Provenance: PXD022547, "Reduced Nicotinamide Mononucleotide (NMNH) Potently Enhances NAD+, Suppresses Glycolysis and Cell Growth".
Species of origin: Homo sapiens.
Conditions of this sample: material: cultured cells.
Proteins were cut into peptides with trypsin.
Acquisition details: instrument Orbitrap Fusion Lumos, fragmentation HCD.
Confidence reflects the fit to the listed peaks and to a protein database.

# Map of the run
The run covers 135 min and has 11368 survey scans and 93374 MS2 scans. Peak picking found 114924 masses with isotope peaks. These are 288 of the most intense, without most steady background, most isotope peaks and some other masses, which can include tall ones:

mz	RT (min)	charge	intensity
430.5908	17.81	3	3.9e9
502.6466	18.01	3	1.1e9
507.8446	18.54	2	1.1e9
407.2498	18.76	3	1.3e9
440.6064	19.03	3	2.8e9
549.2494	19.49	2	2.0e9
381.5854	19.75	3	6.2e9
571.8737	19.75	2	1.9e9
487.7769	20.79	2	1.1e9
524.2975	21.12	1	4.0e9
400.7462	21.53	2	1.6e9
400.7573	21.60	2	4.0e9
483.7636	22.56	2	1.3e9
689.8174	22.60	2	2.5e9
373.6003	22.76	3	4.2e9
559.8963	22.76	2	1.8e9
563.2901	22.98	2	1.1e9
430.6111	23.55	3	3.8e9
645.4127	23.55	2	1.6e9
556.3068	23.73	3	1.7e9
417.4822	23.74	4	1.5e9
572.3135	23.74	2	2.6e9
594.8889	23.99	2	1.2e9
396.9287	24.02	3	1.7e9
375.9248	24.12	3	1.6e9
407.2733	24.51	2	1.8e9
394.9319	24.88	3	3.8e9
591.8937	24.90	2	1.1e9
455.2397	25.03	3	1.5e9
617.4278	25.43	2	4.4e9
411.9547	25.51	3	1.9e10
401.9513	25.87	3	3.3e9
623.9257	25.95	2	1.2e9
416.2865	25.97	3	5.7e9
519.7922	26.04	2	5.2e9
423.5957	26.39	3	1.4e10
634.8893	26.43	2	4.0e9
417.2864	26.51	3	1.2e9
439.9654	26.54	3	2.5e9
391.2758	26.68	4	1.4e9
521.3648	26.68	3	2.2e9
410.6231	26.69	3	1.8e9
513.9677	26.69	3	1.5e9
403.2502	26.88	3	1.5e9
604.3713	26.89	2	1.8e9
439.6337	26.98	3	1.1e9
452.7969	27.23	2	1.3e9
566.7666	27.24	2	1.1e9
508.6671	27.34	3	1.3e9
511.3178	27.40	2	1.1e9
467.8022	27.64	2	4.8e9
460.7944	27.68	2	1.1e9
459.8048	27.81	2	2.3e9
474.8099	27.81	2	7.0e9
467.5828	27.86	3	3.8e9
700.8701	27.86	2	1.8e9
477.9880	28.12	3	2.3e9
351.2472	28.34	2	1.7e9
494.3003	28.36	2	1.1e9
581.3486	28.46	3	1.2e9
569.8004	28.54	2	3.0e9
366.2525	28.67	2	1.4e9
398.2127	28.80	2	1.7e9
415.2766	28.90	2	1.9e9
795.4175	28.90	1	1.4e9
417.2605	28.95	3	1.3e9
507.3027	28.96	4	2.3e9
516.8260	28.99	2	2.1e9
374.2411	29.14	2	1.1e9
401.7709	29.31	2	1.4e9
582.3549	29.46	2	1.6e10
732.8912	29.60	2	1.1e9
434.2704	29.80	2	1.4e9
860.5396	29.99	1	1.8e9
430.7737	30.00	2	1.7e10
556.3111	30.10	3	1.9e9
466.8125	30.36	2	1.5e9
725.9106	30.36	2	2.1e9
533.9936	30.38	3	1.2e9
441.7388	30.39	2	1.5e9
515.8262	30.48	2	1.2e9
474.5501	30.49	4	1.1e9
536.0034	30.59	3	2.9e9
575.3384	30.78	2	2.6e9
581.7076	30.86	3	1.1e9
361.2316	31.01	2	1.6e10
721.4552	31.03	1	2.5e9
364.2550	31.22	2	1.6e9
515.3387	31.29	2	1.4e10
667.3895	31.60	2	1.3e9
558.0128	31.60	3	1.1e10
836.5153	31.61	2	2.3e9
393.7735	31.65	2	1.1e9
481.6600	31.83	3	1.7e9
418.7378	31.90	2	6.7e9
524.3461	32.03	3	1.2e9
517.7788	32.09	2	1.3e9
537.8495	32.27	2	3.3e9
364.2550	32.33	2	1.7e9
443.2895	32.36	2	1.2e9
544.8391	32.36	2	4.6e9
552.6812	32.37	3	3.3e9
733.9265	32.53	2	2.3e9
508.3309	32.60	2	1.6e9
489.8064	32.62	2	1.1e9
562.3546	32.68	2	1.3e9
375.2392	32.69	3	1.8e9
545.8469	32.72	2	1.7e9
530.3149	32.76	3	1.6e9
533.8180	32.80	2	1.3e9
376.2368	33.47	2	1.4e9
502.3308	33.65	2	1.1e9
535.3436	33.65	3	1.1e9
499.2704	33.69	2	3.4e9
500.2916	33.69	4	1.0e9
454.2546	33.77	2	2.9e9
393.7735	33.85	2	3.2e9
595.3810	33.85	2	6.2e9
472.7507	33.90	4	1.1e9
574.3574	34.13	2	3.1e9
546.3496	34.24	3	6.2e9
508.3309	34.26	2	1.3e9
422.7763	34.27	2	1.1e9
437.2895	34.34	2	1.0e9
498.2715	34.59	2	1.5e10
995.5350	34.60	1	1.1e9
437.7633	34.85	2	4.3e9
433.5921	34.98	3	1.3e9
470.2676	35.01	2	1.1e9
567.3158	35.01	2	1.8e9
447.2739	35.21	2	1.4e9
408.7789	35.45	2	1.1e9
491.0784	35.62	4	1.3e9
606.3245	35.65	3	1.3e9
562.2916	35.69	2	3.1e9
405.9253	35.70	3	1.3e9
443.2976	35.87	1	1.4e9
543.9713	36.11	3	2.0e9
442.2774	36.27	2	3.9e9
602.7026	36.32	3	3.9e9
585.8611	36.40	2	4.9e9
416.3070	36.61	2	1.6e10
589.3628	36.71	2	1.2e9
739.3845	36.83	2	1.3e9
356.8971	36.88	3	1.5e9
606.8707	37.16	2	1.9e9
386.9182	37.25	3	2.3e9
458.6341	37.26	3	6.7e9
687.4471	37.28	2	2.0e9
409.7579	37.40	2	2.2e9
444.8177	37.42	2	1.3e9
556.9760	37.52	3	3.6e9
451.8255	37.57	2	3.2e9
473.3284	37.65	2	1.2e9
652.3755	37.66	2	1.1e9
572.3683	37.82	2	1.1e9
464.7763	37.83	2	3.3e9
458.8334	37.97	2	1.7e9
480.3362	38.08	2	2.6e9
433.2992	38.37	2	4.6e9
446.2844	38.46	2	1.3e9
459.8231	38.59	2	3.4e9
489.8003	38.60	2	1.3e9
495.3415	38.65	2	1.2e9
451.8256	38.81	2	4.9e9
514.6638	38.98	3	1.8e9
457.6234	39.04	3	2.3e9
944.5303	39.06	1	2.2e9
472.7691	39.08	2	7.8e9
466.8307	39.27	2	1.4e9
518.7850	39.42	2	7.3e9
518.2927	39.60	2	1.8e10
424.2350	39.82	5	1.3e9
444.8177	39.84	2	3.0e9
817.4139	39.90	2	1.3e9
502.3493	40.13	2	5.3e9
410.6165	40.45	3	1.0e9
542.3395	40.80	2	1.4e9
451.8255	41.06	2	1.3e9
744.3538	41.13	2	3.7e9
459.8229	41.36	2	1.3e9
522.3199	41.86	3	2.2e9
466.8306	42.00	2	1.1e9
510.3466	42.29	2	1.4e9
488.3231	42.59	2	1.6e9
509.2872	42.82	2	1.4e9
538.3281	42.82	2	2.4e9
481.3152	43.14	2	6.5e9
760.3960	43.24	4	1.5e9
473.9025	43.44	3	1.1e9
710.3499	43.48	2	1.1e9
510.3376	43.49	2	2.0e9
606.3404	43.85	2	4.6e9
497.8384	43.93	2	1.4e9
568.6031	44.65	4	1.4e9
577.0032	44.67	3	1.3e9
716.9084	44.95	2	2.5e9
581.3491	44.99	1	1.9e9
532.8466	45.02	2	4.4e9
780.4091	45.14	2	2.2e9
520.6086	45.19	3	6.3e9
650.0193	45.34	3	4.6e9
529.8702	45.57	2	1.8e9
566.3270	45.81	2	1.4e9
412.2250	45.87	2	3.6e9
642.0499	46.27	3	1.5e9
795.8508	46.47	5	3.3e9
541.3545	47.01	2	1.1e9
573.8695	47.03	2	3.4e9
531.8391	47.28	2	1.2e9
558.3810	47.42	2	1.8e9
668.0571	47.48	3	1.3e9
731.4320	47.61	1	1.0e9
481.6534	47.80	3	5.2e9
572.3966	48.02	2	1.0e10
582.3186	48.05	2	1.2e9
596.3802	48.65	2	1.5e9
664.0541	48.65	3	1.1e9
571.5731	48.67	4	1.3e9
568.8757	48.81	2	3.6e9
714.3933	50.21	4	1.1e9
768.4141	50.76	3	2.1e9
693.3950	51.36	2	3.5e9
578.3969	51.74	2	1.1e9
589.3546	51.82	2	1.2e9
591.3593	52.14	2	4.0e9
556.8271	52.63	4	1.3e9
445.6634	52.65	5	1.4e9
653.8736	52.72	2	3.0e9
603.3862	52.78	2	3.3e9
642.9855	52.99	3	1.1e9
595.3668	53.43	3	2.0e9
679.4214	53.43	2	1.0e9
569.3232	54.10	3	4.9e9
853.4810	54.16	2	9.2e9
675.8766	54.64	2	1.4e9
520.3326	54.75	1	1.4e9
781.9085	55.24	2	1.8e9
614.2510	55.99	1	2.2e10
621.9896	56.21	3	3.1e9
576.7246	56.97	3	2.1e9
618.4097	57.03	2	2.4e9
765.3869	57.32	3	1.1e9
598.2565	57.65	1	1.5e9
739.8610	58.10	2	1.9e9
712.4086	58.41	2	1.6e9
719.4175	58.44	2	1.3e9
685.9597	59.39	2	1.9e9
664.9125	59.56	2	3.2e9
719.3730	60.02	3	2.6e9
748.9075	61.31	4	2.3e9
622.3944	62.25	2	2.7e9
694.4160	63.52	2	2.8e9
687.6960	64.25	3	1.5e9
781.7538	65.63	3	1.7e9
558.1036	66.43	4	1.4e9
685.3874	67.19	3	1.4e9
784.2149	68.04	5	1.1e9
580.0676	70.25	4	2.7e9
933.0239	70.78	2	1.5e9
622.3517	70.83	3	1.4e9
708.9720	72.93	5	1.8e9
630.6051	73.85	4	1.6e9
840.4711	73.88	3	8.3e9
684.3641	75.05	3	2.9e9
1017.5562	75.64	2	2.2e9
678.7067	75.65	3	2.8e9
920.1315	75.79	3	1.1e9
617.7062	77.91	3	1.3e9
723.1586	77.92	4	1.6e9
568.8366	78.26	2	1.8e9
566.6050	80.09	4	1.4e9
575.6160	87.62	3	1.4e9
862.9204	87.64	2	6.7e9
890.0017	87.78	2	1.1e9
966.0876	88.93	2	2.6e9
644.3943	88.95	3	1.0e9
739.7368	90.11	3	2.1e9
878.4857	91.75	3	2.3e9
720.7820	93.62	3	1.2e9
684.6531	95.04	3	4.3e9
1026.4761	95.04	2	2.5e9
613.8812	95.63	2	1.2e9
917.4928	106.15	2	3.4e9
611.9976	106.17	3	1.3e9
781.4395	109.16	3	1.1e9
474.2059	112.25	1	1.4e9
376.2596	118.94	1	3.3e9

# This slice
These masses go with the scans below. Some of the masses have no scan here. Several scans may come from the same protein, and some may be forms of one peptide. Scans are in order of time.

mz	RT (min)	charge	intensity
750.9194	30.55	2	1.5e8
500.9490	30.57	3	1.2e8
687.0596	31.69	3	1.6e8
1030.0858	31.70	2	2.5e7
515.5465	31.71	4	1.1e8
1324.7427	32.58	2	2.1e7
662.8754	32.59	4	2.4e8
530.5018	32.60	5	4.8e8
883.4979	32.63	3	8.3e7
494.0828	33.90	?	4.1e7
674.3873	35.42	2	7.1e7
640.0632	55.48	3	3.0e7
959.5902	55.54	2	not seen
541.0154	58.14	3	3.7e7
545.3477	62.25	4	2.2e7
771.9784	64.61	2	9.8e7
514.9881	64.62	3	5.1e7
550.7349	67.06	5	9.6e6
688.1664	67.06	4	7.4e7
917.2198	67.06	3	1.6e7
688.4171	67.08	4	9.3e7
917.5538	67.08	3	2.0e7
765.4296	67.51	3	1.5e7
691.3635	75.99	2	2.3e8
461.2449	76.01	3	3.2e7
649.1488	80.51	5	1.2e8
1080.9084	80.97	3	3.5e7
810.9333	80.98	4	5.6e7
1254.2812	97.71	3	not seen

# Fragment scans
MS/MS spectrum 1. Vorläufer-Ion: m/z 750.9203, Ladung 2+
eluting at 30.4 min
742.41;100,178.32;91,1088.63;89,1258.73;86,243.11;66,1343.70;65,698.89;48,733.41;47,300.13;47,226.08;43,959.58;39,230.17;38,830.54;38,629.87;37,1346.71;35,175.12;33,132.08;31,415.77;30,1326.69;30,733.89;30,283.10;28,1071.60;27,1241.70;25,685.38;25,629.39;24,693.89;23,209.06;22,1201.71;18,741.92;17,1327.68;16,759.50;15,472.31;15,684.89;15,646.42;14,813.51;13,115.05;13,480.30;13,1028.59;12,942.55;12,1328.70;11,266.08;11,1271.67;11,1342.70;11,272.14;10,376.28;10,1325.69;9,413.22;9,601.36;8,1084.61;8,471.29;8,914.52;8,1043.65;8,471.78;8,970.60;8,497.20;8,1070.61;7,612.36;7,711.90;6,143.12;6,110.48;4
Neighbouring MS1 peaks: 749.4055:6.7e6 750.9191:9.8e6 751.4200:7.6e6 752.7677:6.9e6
ID: NQGIEEALK[+229.1629]NR (99%)
From: Vinculin (VCL, P18206)
Assignments: y1 = 175.12; y3 = 646.42; y4 = 759.50; y5 = 830.54; y5^2+ = 415.77; y6 = 959.58; y6^2+ = 480.30; y7 = 1088.63; y8 = 1201.71; y8^2+ = 601.36; y9 = 1258.73; y9^2+ = 629.87; y10^2+ = 693.89; b2 = 243.11; b3 = 300.13; b4 = 413.22; y3-NH3 = 629.39; y5-NH3 = 813.51; y6-NH3 = 942.55; y6-H2O^2+ = 471.29; y6-NH3^2+ = 471.78; y7-H2O = 1070.61; y7-NH3 = 1071.60; y9-NH3 = 1241.70; y10-H2O^2+ = 684.89; y10-NH3^2+ = 685.38; b2-NH3 = 226.08; b3-NH3 = 283.10; a3 = 272.14; prec-H2O^2+ = 741.92; prec-NH3^2+ = 742.41; internal K[+229.1629]N = 472.31; cleaved tag = 230.17

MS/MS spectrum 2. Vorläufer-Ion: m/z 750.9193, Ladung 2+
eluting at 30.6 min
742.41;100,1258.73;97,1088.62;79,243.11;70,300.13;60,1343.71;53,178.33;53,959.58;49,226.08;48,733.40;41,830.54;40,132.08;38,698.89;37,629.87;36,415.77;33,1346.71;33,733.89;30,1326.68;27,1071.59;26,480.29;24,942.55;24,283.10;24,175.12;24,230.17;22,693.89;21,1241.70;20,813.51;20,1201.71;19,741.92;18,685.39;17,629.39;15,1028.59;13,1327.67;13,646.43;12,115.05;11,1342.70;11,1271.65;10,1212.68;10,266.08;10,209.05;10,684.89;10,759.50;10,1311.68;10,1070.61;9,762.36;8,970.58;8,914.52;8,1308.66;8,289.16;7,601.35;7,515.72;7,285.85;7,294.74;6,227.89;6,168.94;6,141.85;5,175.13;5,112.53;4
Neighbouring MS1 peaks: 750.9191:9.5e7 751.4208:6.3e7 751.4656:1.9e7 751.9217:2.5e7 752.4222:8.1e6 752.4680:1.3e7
Same precursor as scan 1 and at about the same time. The peaks in common include that scan's y6, y6^2+, y7, y8, y8^2+, y9, y9^2+ and y10^2+.
ID: NQGIEEALK[+229.1629]NR (99%)
From: Vinculin (VCL, P18206)
Assignments: y1 = 175.12; y2 = 289.16; y4 = 759.50; y5 = 830.54; y5^2+ = 415.77; y6 = 959.58; y6^2+ = 480.29; y7 = 1088.62; y8 = 1201.71; y8^2+ = 601.35; y9 = 1258.73; y9^2+ = 629.87; y10^2+ = 693.89; b2 = 243.11; b3 = 300.13; b9 = 1212.68; y3-NH3 = 629.39; y5-NH3 = 813.51; y6-NH3 = 942.55; y7-H2O = 1070.61; y7-NH3 = 1071.59; y9-NH3 = 1241.70; y10-H2O^2+ = 684.89; y10-NH3^2+ = 685.39; b2-NH3 = 226.08; b3-NH3 = 283.10; prec-H2O^2+ = 741.92; prec-NH3^2+ = 742.41; cleaved tag = 230.17

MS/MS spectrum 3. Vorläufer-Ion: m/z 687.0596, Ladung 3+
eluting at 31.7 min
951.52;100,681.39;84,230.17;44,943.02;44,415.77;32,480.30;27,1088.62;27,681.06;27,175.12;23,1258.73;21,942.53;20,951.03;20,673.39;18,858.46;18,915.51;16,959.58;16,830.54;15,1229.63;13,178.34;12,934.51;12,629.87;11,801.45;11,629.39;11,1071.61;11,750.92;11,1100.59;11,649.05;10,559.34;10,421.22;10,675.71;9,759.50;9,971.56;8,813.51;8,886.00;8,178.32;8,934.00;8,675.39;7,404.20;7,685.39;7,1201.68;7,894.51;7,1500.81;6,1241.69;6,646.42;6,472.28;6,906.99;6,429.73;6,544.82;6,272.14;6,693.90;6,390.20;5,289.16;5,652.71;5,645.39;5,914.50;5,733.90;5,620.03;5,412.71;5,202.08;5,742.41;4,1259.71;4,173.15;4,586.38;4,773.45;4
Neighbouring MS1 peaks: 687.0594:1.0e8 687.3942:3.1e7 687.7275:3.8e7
Relative to scan 1, the neutral mass is about 558.33 Da heavier. Shared peaks include that scan's y5, y5^2+, y6, y6^2+, y7, y9, y9^2+ and y10^2+. Shifted by that mass: that scan's b2 to 801.45 (b5 here), b3 to 858.46 (b6 here), b4 to 971.56 (b7 here).
ID: NSK[+229.1629]NQGIEEALK[+229.1629]NR (99%)
From: Vinculin (VCL, P18206)
Assignments: y1 = 175.12; y2 = 289.16; y3 = 646.42; y4 = 759.50; y5 = 830.54; y5^2+ = 415.77; y6 = 959.58; y6^2+ = 480.30; y7 = 1088.62; y7^2+ = 544.82; y9 = 1258.73; y9^2+ = 629.87; y10^2+ = 693.90; y11^2+ = 750.92; y12^3+ = 620.03; y13^3+ = 649.05; b2 = 202.08; b3 = 559.34; b4 = 673.39; b5 = 801.45; b6 = 858.46; b6^2+ = 429.73; b7 = 971.56; b8 = 1100.59; b9 = 1229.63; b12^2+ = 886.00; y2-NH3 = 272.14; y3-NH3 = 629.39; y5-NH3 = 813.51; y7-NH3 = 1071.61; y9-NH3 = 1241.69; y10-NH3^2+ = 685.39; y11-NH3^2+ = 742.41; b6-NH3^2+ = 421.22; b13-NH3^2+ = 934.51; a4 = 645.39; a5 = 773.45; prec-H2O^3+ = 681.06; prec-NH3^3+ = 681.39; cleaved tag = 230.17

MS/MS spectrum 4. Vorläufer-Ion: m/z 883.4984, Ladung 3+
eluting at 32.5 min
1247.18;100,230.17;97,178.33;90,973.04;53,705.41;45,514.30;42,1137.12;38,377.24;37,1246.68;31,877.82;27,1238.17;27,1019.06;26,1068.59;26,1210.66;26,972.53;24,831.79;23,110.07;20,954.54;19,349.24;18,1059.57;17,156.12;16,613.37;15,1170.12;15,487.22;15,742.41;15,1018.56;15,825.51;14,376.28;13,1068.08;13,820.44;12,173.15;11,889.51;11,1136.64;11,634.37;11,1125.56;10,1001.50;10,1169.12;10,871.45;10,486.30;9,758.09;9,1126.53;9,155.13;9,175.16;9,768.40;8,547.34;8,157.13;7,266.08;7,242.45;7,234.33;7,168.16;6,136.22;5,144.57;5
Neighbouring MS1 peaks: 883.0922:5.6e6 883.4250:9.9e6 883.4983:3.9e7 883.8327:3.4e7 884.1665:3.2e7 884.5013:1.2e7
ID: [+229.1629]-FHVEEEGK[+229.1629]GK[+229.1629]DASGNK[+229.1629] (99%)
From: Phosphoglycerate kinase 1 (PGK1, P00558)
Assignments: y1 = 376.28; y3 = 547.34; y4 = 634.37; y5 = 705.41; y6 = 820.44; y11^2+ = 889.51; y13^2+ = 1018.56; y14^2+ = 1068.08; y15^2+ = 1136.64; y15^3+ = 758.09; b1 = 377.24; b2 = 514.30; b3 = 613.37; b4 = 742.41; b5 = 871.45; b11^2+ = 972.53; b15^2+ = 1137.12; y14-NH3^2+ = 1059.57; a1 = 349.24; a2 = 486.30; prec-NH3^3+ = 877.82; Imm-H = 110.07; cleaved tag = 230.17; b11^2+ iso1 = 973.04; y13^2+ iso1 = 1019.06; y14^2+ iso1 = 1068.59

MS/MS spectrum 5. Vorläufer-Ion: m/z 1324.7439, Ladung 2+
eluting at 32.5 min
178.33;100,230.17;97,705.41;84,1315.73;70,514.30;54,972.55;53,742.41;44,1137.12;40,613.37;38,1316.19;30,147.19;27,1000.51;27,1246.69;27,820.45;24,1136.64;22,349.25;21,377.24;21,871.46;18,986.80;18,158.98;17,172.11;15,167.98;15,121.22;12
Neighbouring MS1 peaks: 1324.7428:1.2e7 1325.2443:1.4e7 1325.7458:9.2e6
The same neutral mass as scan 4, at another charge and at about the same time. Recurring here: scan 4's b3, b4, b5, b11^2+, b15^2+, y5, y6 and y15^2+.
ID: [+229.1629]-FHVEEEGK[+229.1629]GK[+229.1629]DASGNK[+229.1629] (99%)
From: Phosphoglycerate kinase 1 (PGK1, P00558)
Assignments: y5 = 705.41; y6 = 820.45; y15^2+ = 1136.64; b1 = 377.24; b2 = 514.30; b3 = 613.37; b4 = 742.41; b5 = 871.46; b6 = 1000.51; b11^2+ = 972.55; b15^2+ = 1137.12; a1 = 349.25; prec-H2O^2+ = 1315.73; cleaved tag = 230.17

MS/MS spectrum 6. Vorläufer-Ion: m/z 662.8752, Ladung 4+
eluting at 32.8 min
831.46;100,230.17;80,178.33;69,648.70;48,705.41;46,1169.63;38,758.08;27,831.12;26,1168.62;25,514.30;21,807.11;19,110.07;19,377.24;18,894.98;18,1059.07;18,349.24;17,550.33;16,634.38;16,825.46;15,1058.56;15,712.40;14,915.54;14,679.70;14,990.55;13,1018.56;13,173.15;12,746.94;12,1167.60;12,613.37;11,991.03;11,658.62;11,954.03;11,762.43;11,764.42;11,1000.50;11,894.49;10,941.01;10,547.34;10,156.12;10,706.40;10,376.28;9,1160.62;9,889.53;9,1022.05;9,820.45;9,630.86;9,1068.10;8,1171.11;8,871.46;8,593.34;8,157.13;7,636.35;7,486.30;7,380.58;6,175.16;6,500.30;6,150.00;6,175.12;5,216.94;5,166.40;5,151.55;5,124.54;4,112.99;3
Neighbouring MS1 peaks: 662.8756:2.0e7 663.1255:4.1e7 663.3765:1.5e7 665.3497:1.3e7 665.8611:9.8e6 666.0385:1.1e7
Same neutral mass as scan 5, at another charge and at about the same time. Recurring here: scan 5's b1, b2, b3, b5, b6, y5 and y6.
ID: [+229.1629]-FHVEEEGK[+229.1629]GK[+229.1629]DASGNK[+229.1629] (99%)
From: Phosphoglycerate kinase 1 (PGK1, P00558)
Assignments: y1 = 376.28; y3 = 547.34; y4 = 634.38; y5 = 705.41; y6 = 820.45; y10^3+ = 550.33; y11^2+ = 889.53; y11^3+ = 593.34; y12^2+ = 954.03; y12^3+ = 636.35; y13^2+ = 1018.56; y14^2+ = 1068.10; y14^3+ = 712.40; y15^3+ = 758.08; b1 = 377.24; b2 = 514.30; b3 = 613.37; b5 = 871.46; b6 = 1000.50; b11^3+ = 648.70; a1 = 349.24; a2 = 486.30; prec-NH3^4+ = 658.62; Imm-H = 110.07; cleaved tag = 230.17

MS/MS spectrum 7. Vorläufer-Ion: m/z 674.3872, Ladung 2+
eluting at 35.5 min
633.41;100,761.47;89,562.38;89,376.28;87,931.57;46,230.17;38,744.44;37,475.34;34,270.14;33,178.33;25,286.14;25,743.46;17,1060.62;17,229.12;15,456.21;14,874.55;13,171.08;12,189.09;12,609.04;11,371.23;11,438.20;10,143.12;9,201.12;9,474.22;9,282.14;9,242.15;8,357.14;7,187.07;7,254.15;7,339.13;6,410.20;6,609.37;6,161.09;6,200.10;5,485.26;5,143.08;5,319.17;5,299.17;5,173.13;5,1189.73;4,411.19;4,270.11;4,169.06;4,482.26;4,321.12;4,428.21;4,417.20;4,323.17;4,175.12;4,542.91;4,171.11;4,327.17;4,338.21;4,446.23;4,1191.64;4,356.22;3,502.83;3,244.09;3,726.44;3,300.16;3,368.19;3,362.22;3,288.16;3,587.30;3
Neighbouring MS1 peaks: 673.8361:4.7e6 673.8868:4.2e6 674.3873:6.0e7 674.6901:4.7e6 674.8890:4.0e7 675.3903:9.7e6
ID: STVEGIQASVK[+229.1629] (99%)
From: Vinculin (VCL, P18206)
Assignments: y1 = 376.28; y2 = 475.34; y3 = 562.38; y4 = 633.41; y5 = 761.47; y6 = 874.55; y7 = 931.57; y8 = 1060.62; b2 = 189.09; b3 = 288.16; b4 = 417.20; b5 = 474.22; b6 = 587.30; y5-H2O = 743.46; y5-NH3 = 744.44; b2-H2O = 171.08; b3-H2O = 270.14; b5-H2O = 456.21; a2 = 161.09; a5 = 446.23; internal GI-CO = 143.12; internal EG-H2O = 169.06; internal GI = 171.11; internal TV-CO = 173.13; internal EG = 187.07; internal QA = 200.10; internal TV = 201.12; internal VE = 229.12; internal IQ = 242.15; internal EGI-H2O = 282.14; internal VEG = 286.14; internal GIQ = 299.17; internal EGI = 300.16; internal EGIQ = 428.21; cleaved tag = 230.17

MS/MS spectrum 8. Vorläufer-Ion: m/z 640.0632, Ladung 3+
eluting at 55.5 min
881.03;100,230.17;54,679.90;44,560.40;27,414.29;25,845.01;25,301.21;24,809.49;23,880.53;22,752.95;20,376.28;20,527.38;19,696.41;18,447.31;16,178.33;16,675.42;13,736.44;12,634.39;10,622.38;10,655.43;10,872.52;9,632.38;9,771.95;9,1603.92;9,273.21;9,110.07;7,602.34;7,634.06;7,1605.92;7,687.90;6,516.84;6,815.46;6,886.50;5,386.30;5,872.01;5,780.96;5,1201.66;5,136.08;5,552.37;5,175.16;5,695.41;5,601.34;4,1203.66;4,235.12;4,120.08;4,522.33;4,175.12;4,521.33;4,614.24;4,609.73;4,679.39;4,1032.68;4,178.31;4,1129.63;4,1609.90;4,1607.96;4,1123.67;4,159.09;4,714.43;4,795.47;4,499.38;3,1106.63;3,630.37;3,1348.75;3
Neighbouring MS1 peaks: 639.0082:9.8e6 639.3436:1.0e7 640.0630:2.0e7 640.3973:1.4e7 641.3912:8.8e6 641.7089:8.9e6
ID: [+229.1629]-ALIQC[+57.0215]AK[+229.1629]DIAK[+229.1629] (99%)
From: Vinculin (VCL, P18206)
Assignments: y1 = 376.28; y2 = 447.31; y3 = 560.40; y4 = 675.42; y5 = 1032.68; y5^2+ = 516.84; y6^2+ = 552.37; y7^2+ = 632.38; y8^2+ = 696.41; y9^2+ = 752.95; y10^2+ = 809.49; b1 = 301.21; b2 = 414.29; b3 = 527.38; b4 = 655.43; b5 = 815.46; b6 = 886.50; b7^2+ = 622.38; b8^2+ = 679.90; b9^2+ = 736.44; b10^2+ = 771.95; y8-NH3^2+ = 687.90; a1 = 273.21; a2 = 386.30; a3 = 499.38; prec-H2O^3+ = 634.06; prec-NH3^3+ = 634.39; cleaved tag = 230.17

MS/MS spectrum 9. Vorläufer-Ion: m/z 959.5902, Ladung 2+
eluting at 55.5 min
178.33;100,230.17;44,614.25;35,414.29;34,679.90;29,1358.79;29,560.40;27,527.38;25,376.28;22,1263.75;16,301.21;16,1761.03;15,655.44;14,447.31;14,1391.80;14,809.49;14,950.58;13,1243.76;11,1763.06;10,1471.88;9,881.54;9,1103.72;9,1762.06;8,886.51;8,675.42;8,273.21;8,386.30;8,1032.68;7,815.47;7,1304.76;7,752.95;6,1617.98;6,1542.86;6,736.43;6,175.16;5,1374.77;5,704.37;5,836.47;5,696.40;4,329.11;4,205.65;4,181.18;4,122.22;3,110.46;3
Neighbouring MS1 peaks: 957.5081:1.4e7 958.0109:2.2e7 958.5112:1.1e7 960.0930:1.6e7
Same neutral mass as scan 8, at another charge and at about the same time. Recurring here: that scan's y1, y2, y3, y4, y5, y8^2+, y9^2+ and y10^2+.
ID: [+229.1629]-ALIQC[+57.0215]AK[+229.1629]DIAK[+229.1629] (99%)
From: Vinculin (VCL, P18206)
Assignments: y1 = 376.28; y2 = 447.31; y3 = 560.40; y4 = 675.42; y5 = 1032.68; y6 = 1103.72; y7 = 1263.75; y8 = 1391.80; y8^2+ = 696.40; y9^2+ = 752.95; y10 = 1617.98; y10^2+ = 809.49; b1 = 301.21; b2 = 414.29; b3 = 527.38; b4 = 655.44; b5 = 815.47; b6 = 886.51; b7 = 1243.76; b8 = 1358.79; b8^2+ = 679.90; b9 = 1471.88; b9^2+ = 736.43; y8-NH3 = 1374.77; a1 = 273.21; a2 = 386.30; prec-H2O^2+ = 950.58; cleaved tag = 230.17

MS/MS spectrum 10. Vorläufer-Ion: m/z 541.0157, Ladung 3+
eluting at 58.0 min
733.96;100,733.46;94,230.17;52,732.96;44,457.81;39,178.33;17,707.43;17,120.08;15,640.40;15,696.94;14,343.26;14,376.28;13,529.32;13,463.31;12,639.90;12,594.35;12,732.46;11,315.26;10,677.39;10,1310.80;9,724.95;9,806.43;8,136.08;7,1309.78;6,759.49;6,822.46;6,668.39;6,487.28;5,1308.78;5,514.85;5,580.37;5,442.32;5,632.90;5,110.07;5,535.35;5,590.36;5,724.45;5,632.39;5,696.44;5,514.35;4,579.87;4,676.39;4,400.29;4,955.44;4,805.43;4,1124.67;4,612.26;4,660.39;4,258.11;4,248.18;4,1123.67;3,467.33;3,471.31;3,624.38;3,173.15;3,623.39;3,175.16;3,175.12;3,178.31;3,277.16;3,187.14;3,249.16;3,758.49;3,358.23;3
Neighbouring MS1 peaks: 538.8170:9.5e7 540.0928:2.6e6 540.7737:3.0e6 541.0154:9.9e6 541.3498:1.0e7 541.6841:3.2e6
ID: [+229.1629]-IVK[+229.1629]DLMSK[+229.1629] (99%)
From: Phosphoglycerate kinase 1 (PGK1, P00558)
Assignments: y1 = 376.28; y2 = 463.31; y3 = 594.35; y4 = 707.43; y5 = 822.46; y6^2+ = 590.36; y7^2+ = 639.90; b1 = 343.26; b2 = 442.32; b3^2+ = 400.29; b4^2+ = 457.81; b5^2+ = 514.35; b6^2+ = 579.87; b7^2+ = 623.39; y5-NH3 = 805.43; a1 = 315.26; cleaved tag = 230.17; b5^2+ iso1 = 514.85; b6^2+ iso1 = 580.37; y7^2+ iso1 = 640.40

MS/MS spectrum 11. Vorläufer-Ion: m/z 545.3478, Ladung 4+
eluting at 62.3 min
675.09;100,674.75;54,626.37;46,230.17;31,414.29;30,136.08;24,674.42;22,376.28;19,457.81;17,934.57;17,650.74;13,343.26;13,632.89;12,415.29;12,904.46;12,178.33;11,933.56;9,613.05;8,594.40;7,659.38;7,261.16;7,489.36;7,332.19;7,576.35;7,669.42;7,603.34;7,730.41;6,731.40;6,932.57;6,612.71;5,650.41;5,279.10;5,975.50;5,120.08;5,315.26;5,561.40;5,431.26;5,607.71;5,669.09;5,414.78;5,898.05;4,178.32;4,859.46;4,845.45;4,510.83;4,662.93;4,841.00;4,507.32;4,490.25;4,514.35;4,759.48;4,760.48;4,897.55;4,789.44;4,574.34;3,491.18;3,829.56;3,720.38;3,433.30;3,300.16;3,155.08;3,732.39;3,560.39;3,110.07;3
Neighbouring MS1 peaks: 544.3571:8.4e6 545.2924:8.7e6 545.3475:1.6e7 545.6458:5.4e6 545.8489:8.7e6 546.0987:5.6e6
Relative to scan 10, this peptide measures about 557.34 Da heavier. The peaks in common include that scan's b1, b4^2+, b5^2+ and y1.
ID: [+229.1629]-IVK[+229.1629]DLMSK[+229.1629]AEK[+229.1629] (90%)
From: Phosphoglycerate kinase 1 (PGK1, P00558)
Assignments: y1 = 376.28; y3 = 576.35; y5^2+ = 510.83; y7^2+ = 632.89; y10^3+ = 612.71; b1 = 343.26; b4^2+ = 457.81; b5^2+ = 514.35; a1 = 315.26; cleaved tag = 230.17; y10^3+ iso1 = 613.05

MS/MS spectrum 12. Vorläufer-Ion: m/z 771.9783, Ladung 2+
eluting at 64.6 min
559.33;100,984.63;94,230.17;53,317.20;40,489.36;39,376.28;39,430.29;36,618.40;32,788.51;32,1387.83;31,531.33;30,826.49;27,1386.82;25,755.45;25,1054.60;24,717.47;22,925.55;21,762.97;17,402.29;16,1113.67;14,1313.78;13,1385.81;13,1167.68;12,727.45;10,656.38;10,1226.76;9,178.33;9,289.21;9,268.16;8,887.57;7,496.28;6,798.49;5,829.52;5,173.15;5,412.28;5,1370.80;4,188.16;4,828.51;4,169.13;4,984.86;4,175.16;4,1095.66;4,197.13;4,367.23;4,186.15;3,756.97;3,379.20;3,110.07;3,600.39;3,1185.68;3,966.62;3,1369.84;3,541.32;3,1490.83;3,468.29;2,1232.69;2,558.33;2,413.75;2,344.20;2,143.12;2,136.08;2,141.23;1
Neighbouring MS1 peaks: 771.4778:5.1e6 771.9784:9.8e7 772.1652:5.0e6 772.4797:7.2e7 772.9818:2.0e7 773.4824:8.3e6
ID: [+229.1629]-SLEPVAVELK[+229.1629] (99%)
From: Phosphoglycerate kinase 1 (PGK1, P00558)
Assignments: y1 = 376.28; y2 = 489.36; y3 = 618.40; y4 = 717.47; y5 = 788.51; y6 = 887.57; y7 = 984.63; y8 = 1113.67; y9 = 1226.76; b1 = 317.20; b2 = 430.29; b3 = 559.33; b4 = 656.38; b5 = 755.45; b6 = 826.49; b7 = 925.55; b8 = 1054.60; b9 = 1167.68; y3-H2O = 600.39; y7-H2O = 966.62; y8-H2O = 1095.66; b2-H2O = 412.28; b3-H2O = 541.32; a1 = 289.21; a2 = 402.29; a3 = 531.33; a5 = 727.45; a6 = 798.49; prec-H2O^2+ = 762.97; internal PV-CO = 169.13; internal PV = 197.13; internal PVA = 268.16; internal PVAV = 367.23; internal PVAVE = 496.28; cleaved tag = 230.17

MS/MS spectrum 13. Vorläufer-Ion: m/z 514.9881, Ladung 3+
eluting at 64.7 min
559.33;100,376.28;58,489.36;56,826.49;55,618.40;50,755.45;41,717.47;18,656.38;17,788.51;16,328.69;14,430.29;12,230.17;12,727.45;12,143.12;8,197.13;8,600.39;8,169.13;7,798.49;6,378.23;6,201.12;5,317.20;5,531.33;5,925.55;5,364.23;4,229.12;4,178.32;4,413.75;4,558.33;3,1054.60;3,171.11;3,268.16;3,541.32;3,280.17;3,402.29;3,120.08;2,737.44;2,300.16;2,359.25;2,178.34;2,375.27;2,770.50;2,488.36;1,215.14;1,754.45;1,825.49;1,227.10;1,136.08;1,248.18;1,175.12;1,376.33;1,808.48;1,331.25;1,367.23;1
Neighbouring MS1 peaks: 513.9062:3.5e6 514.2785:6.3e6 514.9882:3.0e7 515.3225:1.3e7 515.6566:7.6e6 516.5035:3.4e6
The same neutral mass as scan 12, in a different charge state and at about the same time. The peaks in common include scan 12's b6, b7, b8, y1, y2, y3, y4 and y5.
ID: [+229.1629]-SLEPVAVELK[+229.1629] (99%)
From: Phosphoglycerate kinase 1 (PGK1, P00558)
Assignments: y1 = 376.28; y2 = 489.36; y3 = 618.40; y4 = 717.47; y5 = 788.51; b1 = 317.20; b2 = 430.29; b3 = 559.33; b4 = 656.38; b5 = 755.45; b6 = 826.49; b7 = 925.55; b8 = 1054.60; y1-NH3 = 359.25; y3-H2O = 600.39; y5-H2O = 770.50; b3-H2O = 541.32; b5-H2O = 737.44; b6-H2O = 808.48; a2 = 402.29; a3 = 531.33; a5 = 727.45; a6 = 798.49; internal VA-CO = 143.12; internal PV-CO = 169.13; internal VA = 171.11; internal PV = 197.13; internal VE-CO = 201.12; internal EP = 227.10; internal VE = 229.12; internal PVA = 268.16; internal AVE = 300.16; internal PVAV = 367.23; cleaved tag = 230.17

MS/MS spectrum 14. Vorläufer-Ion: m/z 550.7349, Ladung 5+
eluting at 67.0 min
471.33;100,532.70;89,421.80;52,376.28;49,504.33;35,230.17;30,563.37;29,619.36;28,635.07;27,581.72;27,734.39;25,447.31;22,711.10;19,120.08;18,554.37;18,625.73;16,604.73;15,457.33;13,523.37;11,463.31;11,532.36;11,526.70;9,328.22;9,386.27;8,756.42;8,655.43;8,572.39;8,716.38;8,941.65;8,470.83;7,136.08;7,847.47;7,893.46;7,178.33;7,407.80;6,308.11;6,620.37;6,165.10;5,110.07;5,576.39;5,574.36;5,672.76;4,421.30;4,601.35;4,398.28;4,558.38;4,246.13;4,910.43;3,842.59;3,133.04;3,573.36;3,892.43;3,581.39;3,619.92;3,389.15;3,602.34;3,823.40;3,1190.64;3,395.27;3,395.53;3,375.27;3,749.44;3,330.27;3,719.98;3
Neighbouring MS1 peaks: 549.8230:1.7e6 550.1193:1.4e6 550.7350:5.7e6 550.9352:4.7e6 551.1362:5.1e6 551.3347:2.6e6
ID: [+229.1629]-IK[+229.1629]AAVPSIK[+229.1629]FC[+57.0215]LDN[+0.9840]GAK[+229.1629] (99%)
From: Phosphoglycerate kinase 1 (PGK1, P00558)
Assignments: y1 = 376.28; y2 = 447.31; y3 = 504.33; y4 = 619.36; y5 = 734.39; y6 = 847.47; y9^2+ = 756.42; b3^2+ = 386.27; b4 = 842.59; b4^2+ = 421.80; b5 = 941.65; b5^2+ = 471.33; b7^2+ = 563.37; b8^2+ = 619.92; b9^3+ = 532.70; b10^3+ = 581.72; b11^3+ = 635.07; b12^3+ = 672.76; b13^3+ = 711.10; b14^3+ = 749.44; y4-H2O = 601.35; y4-NH3 = 602.34; y5-H2O = 716.38; b7-H2O^2+ = 554.37; internal FC[+57.0215] = 308.11; internal C[+57.0215]LD = 389.15; internal SIK[+229.1629] = 558.38; internal PSIK[+229.1629] = 655.43; Imm-F = 120.08; Imm-C(cam) = 133.04; cleaved tag = 230.17

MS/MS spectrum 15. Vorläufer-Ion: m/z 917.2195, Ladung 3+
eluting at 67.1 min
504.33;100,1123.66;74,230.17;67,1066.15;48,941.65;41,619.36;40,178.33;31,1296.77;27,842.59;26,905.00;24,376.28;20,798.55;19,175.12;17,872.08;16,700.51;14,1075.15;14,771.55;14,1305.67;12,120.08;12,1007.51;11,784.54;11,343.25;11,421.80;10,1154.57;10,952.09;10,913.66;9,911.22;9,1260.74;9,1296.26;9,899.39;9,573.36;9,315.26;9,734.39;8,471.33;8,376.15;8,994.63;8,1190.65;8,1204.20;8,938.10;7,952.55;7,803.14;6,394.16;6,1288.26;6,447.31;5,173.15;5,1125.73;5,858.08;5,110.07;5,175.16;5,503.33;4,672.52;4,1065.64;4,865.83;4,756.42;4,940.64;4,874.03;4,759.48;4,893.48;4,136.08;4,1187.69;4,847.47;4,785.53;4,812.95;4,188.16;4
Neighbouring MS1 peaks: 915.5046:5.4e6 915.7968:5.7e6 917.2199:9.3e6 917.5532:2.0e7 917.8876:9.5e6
Same neutral mass as scan 14, in a different charge state and at about the same time. Shared peaks include that scan's b5^2+, y1, y2, y3, y4, y5, y6 and y9^2+.
ID: [+229.1629]-IK[+229.1629]AAVPSIK[+229.1629]FC[+57.0215]LDN[+0.9840]GAK[+229.1629] (99%)
From: Phosphoglycerate kinase 1 (PGK1, P00558)
Assignments: y1 = 376.28; y2 = 447.31; y3 = 504.33; y4 = 619.36; y5 = 734.39; y6 = 847.47; y7 = 1007.51; y8 = 1154.57; y9^2+ = 756.42; y12^2+ = 905.00; y16^2+ = 1204.20; y16^3+ = 803.14; b1 = 343.25; b2 = 700.51; b3 = 771.55; b4 = 842.59; b4^2+ = 421.80; b5 = 941.65; b5^2+ = 471.33; b7 = 1125.73; b9^2+ = 798.55; b10^2+ = 872.08; b11^2+ = 952.09; b13^2+ = 1066.15; b14^2+ = 1123.66; b16^2+ = 1187.69; a1 = 315.26; a2 = 672.52; a5 = 913.66; prec-H2O^3+ = 911.22; Imm-F = 120.08; cleaved tag = 230.17

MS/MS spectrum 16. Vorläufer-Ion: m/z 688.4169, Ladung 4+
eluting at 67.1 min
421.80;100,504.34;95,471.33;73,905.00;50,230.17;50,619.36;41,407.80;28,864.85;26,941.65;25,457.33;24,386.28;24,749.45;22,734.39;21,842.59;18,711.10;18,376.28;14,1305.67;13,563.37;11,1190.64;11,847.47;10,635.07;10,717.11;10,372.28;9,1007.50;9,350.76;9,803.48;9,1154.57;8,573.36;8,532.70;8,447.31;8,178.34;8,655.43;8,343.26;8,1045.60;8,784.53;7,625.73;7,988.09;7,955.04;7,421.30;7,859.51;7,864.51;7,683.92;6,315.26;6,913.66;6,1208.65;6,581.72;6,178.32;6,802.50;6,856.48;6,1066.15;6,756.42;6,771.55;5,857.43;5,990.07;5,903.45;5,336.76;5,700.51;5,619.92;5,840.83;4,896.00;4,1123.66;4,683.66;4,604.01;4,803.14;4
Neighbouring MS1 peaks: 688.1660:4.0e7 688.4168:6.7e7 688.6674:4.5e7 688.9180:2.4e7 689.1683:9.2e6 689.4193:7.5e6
ID: [+229.1629]-IK[+229.1629]AAVPSIK[+229.1629]FC[+57.0215]LDN[+0.9840]GAK[+229.1629] via the M+1 peak (90%)
From: Phosphoglycerate kinase 1 (PGK1, P00558)
Assignments: y1 = 376.28; y2 = 447.31; y3 = 504.34; y4 = 619.36; y5 = 734.39; y6 = 847.47; y7 = 1007.50; y8 = 1154.57; y9^2+ = 756.42; y11^2+ = 856.48; y12^2+ = 905.00; y16^3+ = 803.14; b1 = 343.26; b2 = 700.51; b2^2+ = 350.76; b3 = 771.55; b3^2+ = 386.28; b4 = 842.59; b4^2+ = 421.80; b5 = 941.65; b5^2+ = 471.33; b7^2+ = 563.37; b8^2+ = 619.92; b9^3+ = 532.70; b10^3+ = 581.72; b11^3+ = 635.07; b13^2+ = 1066.15; b13^3+ = 711.10; b14^2+ = 1123.66; b14^3+ = 749.45; y12-H2O^2+ = 896.00; a1 = 315.26; a5 = 913.66; prec-NH3^4+ = 683.92; internal PSIK[+229.1629] = 655.43; internal PSIK[+229.1629]F = 802.50; cleaved tag = 230.17; y16^3+ iso1 = 803.48

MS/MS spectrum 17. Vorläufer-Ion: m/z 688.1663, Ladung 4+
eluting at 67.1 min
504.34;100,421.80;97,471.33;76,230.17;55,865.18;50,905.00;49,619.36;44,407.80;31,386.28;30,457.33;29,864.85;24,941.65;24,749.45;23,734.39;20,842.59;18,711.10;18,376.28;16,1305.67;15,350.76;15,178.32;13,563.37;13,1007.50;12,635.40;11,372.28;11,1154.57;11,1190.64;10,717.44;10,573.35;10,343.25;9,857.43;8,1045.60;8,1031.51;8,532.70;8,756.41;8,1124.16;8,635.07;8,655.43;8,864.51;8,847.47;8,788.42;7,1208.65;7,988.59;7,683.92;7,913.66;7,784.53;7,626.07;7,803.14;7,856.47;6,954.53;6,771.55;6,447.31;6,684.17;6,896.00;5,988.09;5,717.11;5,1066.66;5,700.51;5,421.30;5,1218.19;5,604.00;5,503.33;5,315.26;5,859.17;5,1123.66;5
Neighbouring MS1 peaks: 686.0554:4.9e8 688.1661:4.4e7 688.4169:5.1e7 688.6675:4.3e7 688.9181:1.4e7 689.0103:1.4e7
The same neutral mass as scan 15, in a different charge state and at about the same time. Shared peaks include that scan's y4, y5, y6, y7, y8, y9^2+, y12^2+ and y16^3+.
ID: [+229.1629]-IK[+229.1629]AAVPSIK[+229.1629]FC[+57.0215]LDN[+0.9840]GAK[+229.1629] (99%)
From: Phosphoglycerate kinase 1 (PGK1, P00558)
Assignments: y1 = 376.28; y2 = 447.31; y3 = 504.34; y4 = 619.36; y5 = 734.39; y6 = 847.47; y7 = 1007.50; y8 = 1154.57; y9^2+ = 756.41; y11^2+ = 856.47; y12^2+ = 905.00; y13^2+ = 954.53; y16^3+ = 803.14; b1 = 343.25; b2 = 700.51; b2^2+ = 350.76; b3 = 771.55; b3^2+ = 386.28; b4 = 842.59; b4^2+ = 421.80; b5 = 941.65; b5^2+ = 471.33; b7^2+ = 563.37; b9^3+ = 532.70; b11^3+ = 635.07; b13^3+ = 711.10; b14^2+ = 1123.66; b14^3+ = 749.45; y12-H2O^2+ = 896.00; a1 = 315.26; a5 = 913.66; prec-NH3^4+ = 683.92; internal PSIK[+229.1629] = 655.43; cleaved tag = 230.17; b11^3+ iso1 = 635.40; prec-NH3^4+ iso1 = 684.17; b14^2+ iso1 = 1124.16

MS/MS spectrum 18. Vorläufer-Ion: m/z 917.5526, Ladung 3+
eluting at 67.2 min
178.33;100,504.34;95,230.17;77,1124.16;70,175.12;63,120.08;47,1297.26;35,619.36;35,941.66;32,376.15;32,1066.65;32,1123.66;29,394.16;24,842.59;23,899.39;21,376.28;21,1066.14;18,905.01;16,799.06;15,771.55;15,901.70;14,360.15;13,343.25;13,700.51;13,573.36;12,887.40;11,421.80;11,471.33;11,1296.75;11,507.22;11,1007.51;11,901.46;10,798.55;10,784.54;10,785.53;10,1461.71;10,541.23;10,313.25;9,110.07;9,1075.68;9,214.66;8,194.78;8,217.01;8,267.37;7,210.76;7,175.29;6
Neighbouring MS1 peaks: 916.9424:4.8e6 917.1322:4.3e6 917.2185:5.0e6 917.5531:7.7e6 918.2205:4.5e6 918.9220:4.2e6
ID: [+229.1629]-IK[+229.1629]AAVPSIK[+229.1629]FC[+57.0215]LDN[+0.9840]GAK[+229.1629] via the M+1 peak (90%)
From: Phosphoglycerate kinase 1 (PGK1, P00558)
Assignments: y1 = 376.28; y3 = 504.34; y4 = 619.36; y7 = 1007.51; y12^2+ = 905.01; b1 = 343.25; b2 = 700.51; b3 = 771.55; b4 = 842.59; b4^2+ = 421.80; b5 = 941.66; b5^2+ = 471.33; b9^2+ = 798.55; b13^2+ = 1066.14; b14^2+ = 1123.66; Imm-F = 120.08; cleaved tag = 230.17; b13^2+ iso1 = 1066.65; b14^2+ iso1 = 1124.16

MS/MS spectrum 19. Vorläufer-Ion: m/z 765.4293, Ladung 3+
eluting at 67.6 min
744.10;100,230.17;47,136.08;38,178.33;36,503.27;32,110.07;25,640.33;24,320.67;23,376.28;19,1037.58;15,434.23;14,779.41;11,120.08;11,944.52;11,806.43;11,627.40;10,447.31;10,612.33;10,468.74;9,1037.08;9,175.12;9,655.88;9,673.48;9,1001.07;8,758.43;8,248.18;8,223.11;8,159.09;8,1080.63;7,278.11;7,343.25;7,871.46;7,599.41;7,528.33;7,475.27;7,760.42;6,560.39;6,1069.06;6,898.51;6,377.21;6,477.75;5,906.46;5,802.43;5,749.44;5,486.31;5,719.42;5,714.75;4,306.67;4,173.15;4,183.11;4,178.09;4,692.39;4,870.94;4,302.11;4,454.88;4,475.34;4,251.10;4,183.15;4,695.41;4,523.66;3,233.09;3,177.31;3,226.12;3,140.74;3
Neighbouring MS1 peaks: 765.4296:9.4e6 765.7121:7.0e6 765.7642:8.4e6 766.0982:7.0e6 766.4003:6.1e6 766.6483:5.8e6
ID: [+229.1629]-LANVMM[+15.9949]GPYRQDLLAK[+229.1629] (90%); or [+229.1629]-LANVM[+15.9949]MGPYRQDLLAK[+229.1629] (10%)
Same sequence; the site is what is uncertain.
From: Vinculin (VCL, P18206)
Assignments, taking the likeliest candidate: y1 = 376.28; y2 = 447.31; y3 = 560.39; y4 = 673.48; y10^2+ = 695.41; b1 = 343.25; b3 = 528.33; b4 = 627.40; b5 = 758.43; y11-NH3^2+ = 760.42; a4 = 599.41; prec-CH4SO^3+ = 744.10; Imm-Y = 136.08; cleaved tag = 230.17

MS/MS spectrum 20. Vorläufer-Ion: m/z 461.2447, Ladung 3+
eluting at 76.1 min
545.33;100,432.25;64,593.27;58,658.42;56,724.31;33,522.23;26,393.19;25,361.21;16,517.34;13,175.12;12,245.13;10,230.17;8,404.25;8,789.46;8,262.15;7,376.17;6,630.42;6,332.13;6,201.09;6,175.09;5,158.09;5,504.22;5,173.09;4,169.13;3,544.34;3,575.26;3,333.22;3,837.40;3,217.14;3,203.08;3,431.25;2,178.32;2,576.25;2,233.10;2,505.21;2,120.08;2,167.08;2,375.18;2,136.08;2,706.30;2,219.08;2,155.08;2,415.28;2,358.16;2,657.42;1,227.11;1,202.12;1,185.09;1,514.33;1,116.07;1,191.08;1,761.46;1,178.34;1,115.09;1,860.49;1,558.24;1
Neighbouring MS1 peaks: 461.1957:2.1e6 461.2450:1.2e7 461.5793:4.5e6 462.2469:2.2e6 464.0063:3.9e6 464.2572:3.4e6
ID: [+229.1629]-MALLMAEMSR (99%)
From: Vinculin (VCL, P18206)
Assignments: y1 = 175.12; y2 = 262.15; y3 = 393.19; y4 = 522.23; y5 = 593.27; y6 = 724.31; y7 = 837.40; b1 = 361.21; b2 = 432.25; b3 = 545.33; b4 = 658.42; b5 = 789.46; b6 = 860.49; y1-NH3 = 158.09; y2-NH3 = 245.13; y3-H2O = 375.18; y3-NH3 = 376.17; y4-H2O = 504.22; y5-H2O = 575.26; y5-NH3 = 576.25; y6-H2O = 706.30; a1 = 333.22; a2 = 404.25; a3 = 517.34; a4 = 630.42; internal AE-CO = 173.09; internal MA-CO = 175.09; internal MS-CO = 191.08; internal AE = 201.09; internal MA = 203.08; internal MS = 219.08; internal MAE = 332.13; cleaved tag = 230.17

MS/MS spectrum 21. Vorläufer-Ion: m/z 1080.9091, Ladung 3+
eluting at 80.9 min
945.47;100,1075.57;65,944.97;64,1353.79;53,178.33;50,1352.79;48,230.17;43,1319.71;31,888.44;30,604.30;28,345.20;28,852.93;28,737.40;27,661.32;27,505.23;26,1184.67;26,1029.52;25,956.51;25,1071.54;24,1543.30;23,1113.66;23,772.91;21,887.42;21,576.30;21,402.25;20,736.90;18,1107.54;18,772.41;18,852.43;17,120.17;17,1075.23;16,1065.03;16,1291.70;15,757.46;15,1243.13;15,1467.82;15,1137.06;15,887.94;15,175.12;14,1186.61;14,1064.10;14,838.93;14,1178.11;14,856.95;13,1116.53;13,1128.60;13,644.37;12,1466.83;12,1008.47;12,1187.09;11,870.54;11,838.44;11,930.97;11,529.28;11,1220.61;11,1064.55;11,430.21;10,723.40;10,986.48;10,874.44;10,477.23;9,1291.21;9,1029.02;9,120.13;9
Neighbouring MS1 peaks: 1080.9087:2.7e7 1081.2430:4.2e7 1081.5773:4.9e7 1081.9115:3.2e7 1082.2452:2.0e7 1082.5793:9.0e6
ID: [+229.1629]-DC[+57.0215]VGPEVEK[+229.1629]AC[+57.0215]ANPAAGSVILLENLR (99%)
From: Phosphoglycerate kinase 1 (PGK1, P00558)
Assignments: y1 = 175.12; y3 = 402.25; y5 = 644.37; y6 = 757.46; y7 = 870.54; y10 = 1113.66; y13 = 1352.79; y14 = 1466.83; b1 = 345.20; b2 = 505.23; b3 = 604.30; b4 = 661.32; b6 = 887.42; b7 = 986.48; b9^2+ = 736.90; b10^2+ = 772.41; b11^2+ = 852.43; b12^2+ = 887.94; b13^2+ = 944.97; b15^2+ = 1029.02; b16^2+ = 1064.55; a2 = 477.23; a3 = 576.30; prec-NH3^3+ = 1075.23; cleaved tag = 230.17; b9^2+ iso1 = 737.40; b10^2+ iso1 = 772.91; b11^2+ iso1 = 852.93; b13^2+ iso1 = 945.47; y13 iso1 = 1353.79; y14 iso1 = 1467.82

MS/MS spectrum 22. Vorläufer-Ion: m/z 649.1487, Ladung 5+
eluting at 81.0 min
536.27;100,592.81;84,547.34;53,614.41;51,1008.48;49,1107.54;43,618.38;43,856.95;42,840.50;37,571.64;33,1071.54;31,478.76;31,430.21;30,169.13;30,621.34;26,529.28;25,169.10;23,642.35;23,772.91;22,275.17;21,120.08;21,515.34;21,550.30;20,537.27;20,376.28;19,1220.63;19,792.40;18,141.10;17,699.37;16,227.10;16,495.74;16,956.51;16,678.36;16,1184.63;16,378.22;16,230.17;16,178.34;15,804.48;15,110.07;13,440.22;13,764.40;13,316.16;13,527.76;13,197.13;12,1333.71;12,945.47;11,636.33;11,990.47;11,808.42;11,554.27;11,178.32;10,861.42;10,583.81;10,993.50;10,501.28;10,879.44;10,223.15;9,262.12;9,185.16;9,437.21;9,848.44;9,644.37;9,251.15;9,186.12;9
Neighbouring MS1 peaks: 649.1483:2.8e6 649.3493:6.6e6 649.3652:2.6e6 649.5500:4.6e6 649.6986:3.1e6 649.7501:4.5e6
ID: [+229.1629]-DC[+57.0215]VGPEVEK[+229.1629]AC[+57.0215]ANPAAGSVILLENLR via the M+1 peak (55%)
From: Phosphoglycerate kinase 1 (PGK1, P00558), if the peptide is right
Assignments: y5 = 644.37; b14^2+ = 993.50; b12-NH3^2+ = 879.44; cleaved tag = 230.17

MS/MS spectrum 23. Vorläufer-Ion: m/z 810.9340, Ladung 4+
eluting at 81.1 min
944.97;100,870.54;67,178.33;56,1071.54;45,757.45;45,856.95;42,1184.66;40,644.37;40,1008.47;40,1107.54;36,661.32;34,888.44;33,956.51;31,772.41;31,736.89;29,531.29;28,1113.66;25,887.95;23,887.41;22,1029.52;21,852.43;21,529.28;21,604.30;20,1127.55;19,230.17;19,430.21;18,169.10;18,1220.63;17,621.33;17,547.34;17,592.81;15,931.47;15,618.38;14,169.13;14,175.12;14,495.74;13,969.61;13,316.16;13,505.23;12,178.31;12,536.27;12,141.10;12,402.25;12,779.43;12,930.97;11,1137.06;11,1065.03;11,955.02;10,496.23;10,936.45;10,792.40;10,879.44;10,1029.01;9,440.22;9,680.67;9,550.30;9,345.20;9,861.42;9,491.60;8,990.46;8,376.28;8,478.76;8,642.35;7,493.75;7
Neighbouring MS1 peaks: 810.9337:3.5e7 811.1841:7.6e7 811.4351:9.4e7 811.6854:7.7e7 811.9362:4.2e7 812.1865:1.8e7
Same neutral mass as scan 21, in a different charge state and at about the same time. Shared peaks include that scan's b13^2+, b15^2+, y1, y3, y5, y6, y7 and y10.
ID: [+229.1629]-DC[+57.0215]VGPEVEK[+229.1629]AC[+57.0215]ANPAAGSVILLENLR (99%)
From: Phosphoglycerate kinase 1 (PGK1, P00558)
Assignments: y1 = 175.12; y3 = 402.25; y4 = 531.29; y5 = 644.37; y6 = 757.45; y7 = 870.54; y8 = 969.61; y10 = 1113.66; b1 = 345.20; b2 = 505.23; b3 = 604.30; b4 = 661.32; b6 = 887.41; b9^2+ = 736.89; b10^2+ = 772.41; b11^2+ = 852.43; b12^2+ = 887.95; b13^2+ = 944.97; b15^2+ = 1029.01; b12-NH3^2+ = 879.44; b13-NH3^2+ = 936.45; b18-H2O^2+ = 1127.55; internal PA-CO = 141.10; internal PA = 169.10; cleaved tag = 230.17; b12^2+ iso1 = 888.44; b15^2+ iso1 = 1029.52

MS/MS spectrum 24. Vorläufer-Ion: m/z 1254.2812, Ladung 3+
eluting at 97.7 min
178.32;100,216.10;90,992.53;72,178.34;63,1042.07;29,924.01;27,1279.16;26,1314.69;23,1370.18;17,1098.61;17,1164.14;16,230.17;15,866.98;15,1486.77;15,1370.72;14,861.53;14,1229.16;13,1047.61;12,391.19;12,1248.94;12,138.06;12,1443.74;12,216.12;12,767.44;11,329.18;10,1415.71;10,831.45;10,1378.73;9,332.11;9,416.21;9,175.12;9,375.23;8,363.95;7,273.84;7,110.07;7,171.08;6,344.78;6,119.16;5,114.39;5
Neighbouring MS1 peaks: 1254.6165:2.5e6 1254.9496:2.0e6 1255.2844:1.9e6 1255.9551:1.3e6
ID: TNISDEESEQATEMLVHNAQNLMQSVK[+229.1629]ETVR (99%)
From: Vinculin (VCL, P18206)
Assignments: y1 = 175.12; y3 = 375.23; y5 = 861.53; y11^2+ = 767.44; y12^2+ = 831.45; y13^2+ = 866.98; y14^2+ = 924.01; y15^2+ = 992.53; y16^2+ = 1042.07; y17^2+ = 1098.61; y18^2+ = 1164.14; y20^2+ = 1279.16; y21^2+ = 1314.69; y22^2+ = 1378.73; y24^2+ = 1486.77; b2 = 216.10; b3 = 329.18; b4 = 416.21; y22-NH3^2+ = 1370.18; internal SDE = 332.11; Imm-H = 110.07; cleaved tag = 230.17

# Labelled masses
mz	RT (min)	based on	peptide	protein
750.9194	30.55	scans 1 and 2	NQGIEEALK[+229.1629]NR	VCL
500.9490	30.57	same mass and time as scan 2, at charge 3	NQGIEEALK[+229.1629]NR	VCL
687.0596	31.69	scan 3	NSK[+229.1629]NQGIEEALK[+229.1629]NR	VCL
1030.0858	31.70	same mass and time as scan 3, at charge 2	NSK[+229.1629]NQGIEEALK[+229.1629]NR	VCL
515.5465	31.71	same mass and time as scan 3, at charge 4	NSK[+229.1629]NQGIEEALK[+229.1629]NR	VCL
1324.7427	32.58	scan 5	[+229.1629]-FHVEEEGK[+229.1629]GK[+229.1629]DASGNK[+229.1629]	PGK1
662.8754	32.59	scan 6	[+229.1629]-FHVEEEGK[+229.1629]GK[+229.1629]DASGNK[+229.1629]	PGK1
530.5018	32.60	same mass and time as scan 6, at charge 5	[+229.1629]-FHVEEEGK[+229.1629]GK[+229.1629]DASGNK[+229.1629]	PGK1
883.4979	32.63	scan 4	[+229.1629]-FHVEEEGK[+229.1629]GK[+229.1629]DASGNK[+229.1629]	PGK1
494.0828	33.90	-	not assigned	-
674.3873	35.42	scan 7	STVEGIQASVK[+229.1629]	VCL
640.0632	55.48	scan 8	[+229.1629]-ALIQC[+57.0215]AK[+229.1629]DIAK[+229.1629]	VCL
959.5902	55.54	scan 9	[+229.1629]-ALIQC[+57.0215]AK[+229.1629]DIAK[+229.1629]	VCL
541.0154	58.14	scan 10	[+229.1629]-IVK[+229.1629]DLMSK[+229.1629]	PGK1
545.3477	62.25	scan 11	[+229.1629]-IVK[+229.1629]DLMSK[+229.1629]AEK[+229.1629]	PGK1
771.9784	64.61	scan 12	[+229.1629]-SLEPVAVELK[+229.1629]	PGK1
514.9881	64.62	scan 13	[+229.1629]-SLEPVAVELK[+229.1629]	PGK1
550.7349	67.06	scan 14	[+229.1629]-IK[+229.1629]AAVPSIK[+229.1629]FC[+57.0215]LDN[+0.9840]GAK[+229.1629]	PGK1
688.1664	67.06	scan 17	[+229.1629]-IK[+229.1629]AAVPSIK[+229.1629]FC[+57.0215]LDN[+0.9840]GAK[+229.1629]	PGK1
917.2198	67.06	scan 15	[+229.1629]-IK[+229.1629]AAVPSIK[+229.1629]FC[+57.0215]LDN[+0.9840]GAK[+229.1629]	PGK1
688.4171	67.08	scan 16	[+229.1629]-IK[+229.1629]AAVPSIK[+229.1629]FC[+57.0215]LDN[+0.9840]GAK[+229.1629] via the M+1 peak	PGK1
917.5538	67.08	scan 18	[+229.1629]-IK[+229.1629]AAVPSIK[+229.1629]FC[+57.0215]LDN[+0.9840]GAK[+229.1629] via the M+1 peak	PGK1
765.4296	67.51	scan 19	[+229.1629]-LANVMM[+15.9949]GPYRQDLLAK[+229.1629] (site uncertain)	VCL
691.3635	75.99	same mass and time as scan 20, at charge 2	[+229.1629]-MALLMAEMSR	VCL
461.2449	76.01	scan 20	[+229.1629]-MALLMAEMSR	VCL
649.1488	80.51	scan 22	[+229.1629]-DC[+57.0215]VGPEVEK[+229.1629]AC[+57.0215]ANPAAGSVILLENLR via the M+1 peak (uncertain)	PGK1, if the peptide is right
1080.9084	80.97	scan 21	[+229.1629]-DC[+57.0215]VGPEVEK[+229.1629]AC[+57.0215]ANPAAGSVILLENLR	PGK1
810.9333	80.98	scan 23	[+229.1629]-DC[+57.0215]VGPEVEK[+229.1629]AC[+57.0215]ANPAAGSVILLENLR	PGK1
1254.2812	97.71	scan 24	TNISDEESEQATEMLVHNAQNLMQSVK[+229.1629]ETVR	VCL

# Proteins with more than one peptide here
- Scans 1, 2, 3, 7, 8, 9, 19, 20 and 24: 7 peptides of Vinculin (VCL, P18206). These scans cover residues 217-230, 529-544, 656-666, 994-1003, 1014-1024 and 1077-1107 of its 1134 residues.
- Scans 4, 5, 6, 10, 11, 12, 13, 14, 15, 16, 17, 18, 21 and 23: 6 peptides of Phosphoglycerate kinase 1 (PGK1, P00558). These scans cover residues 40-56, 77-86, 98-139 and 265-275 of its 417 residues. Scan 22 may belong here too.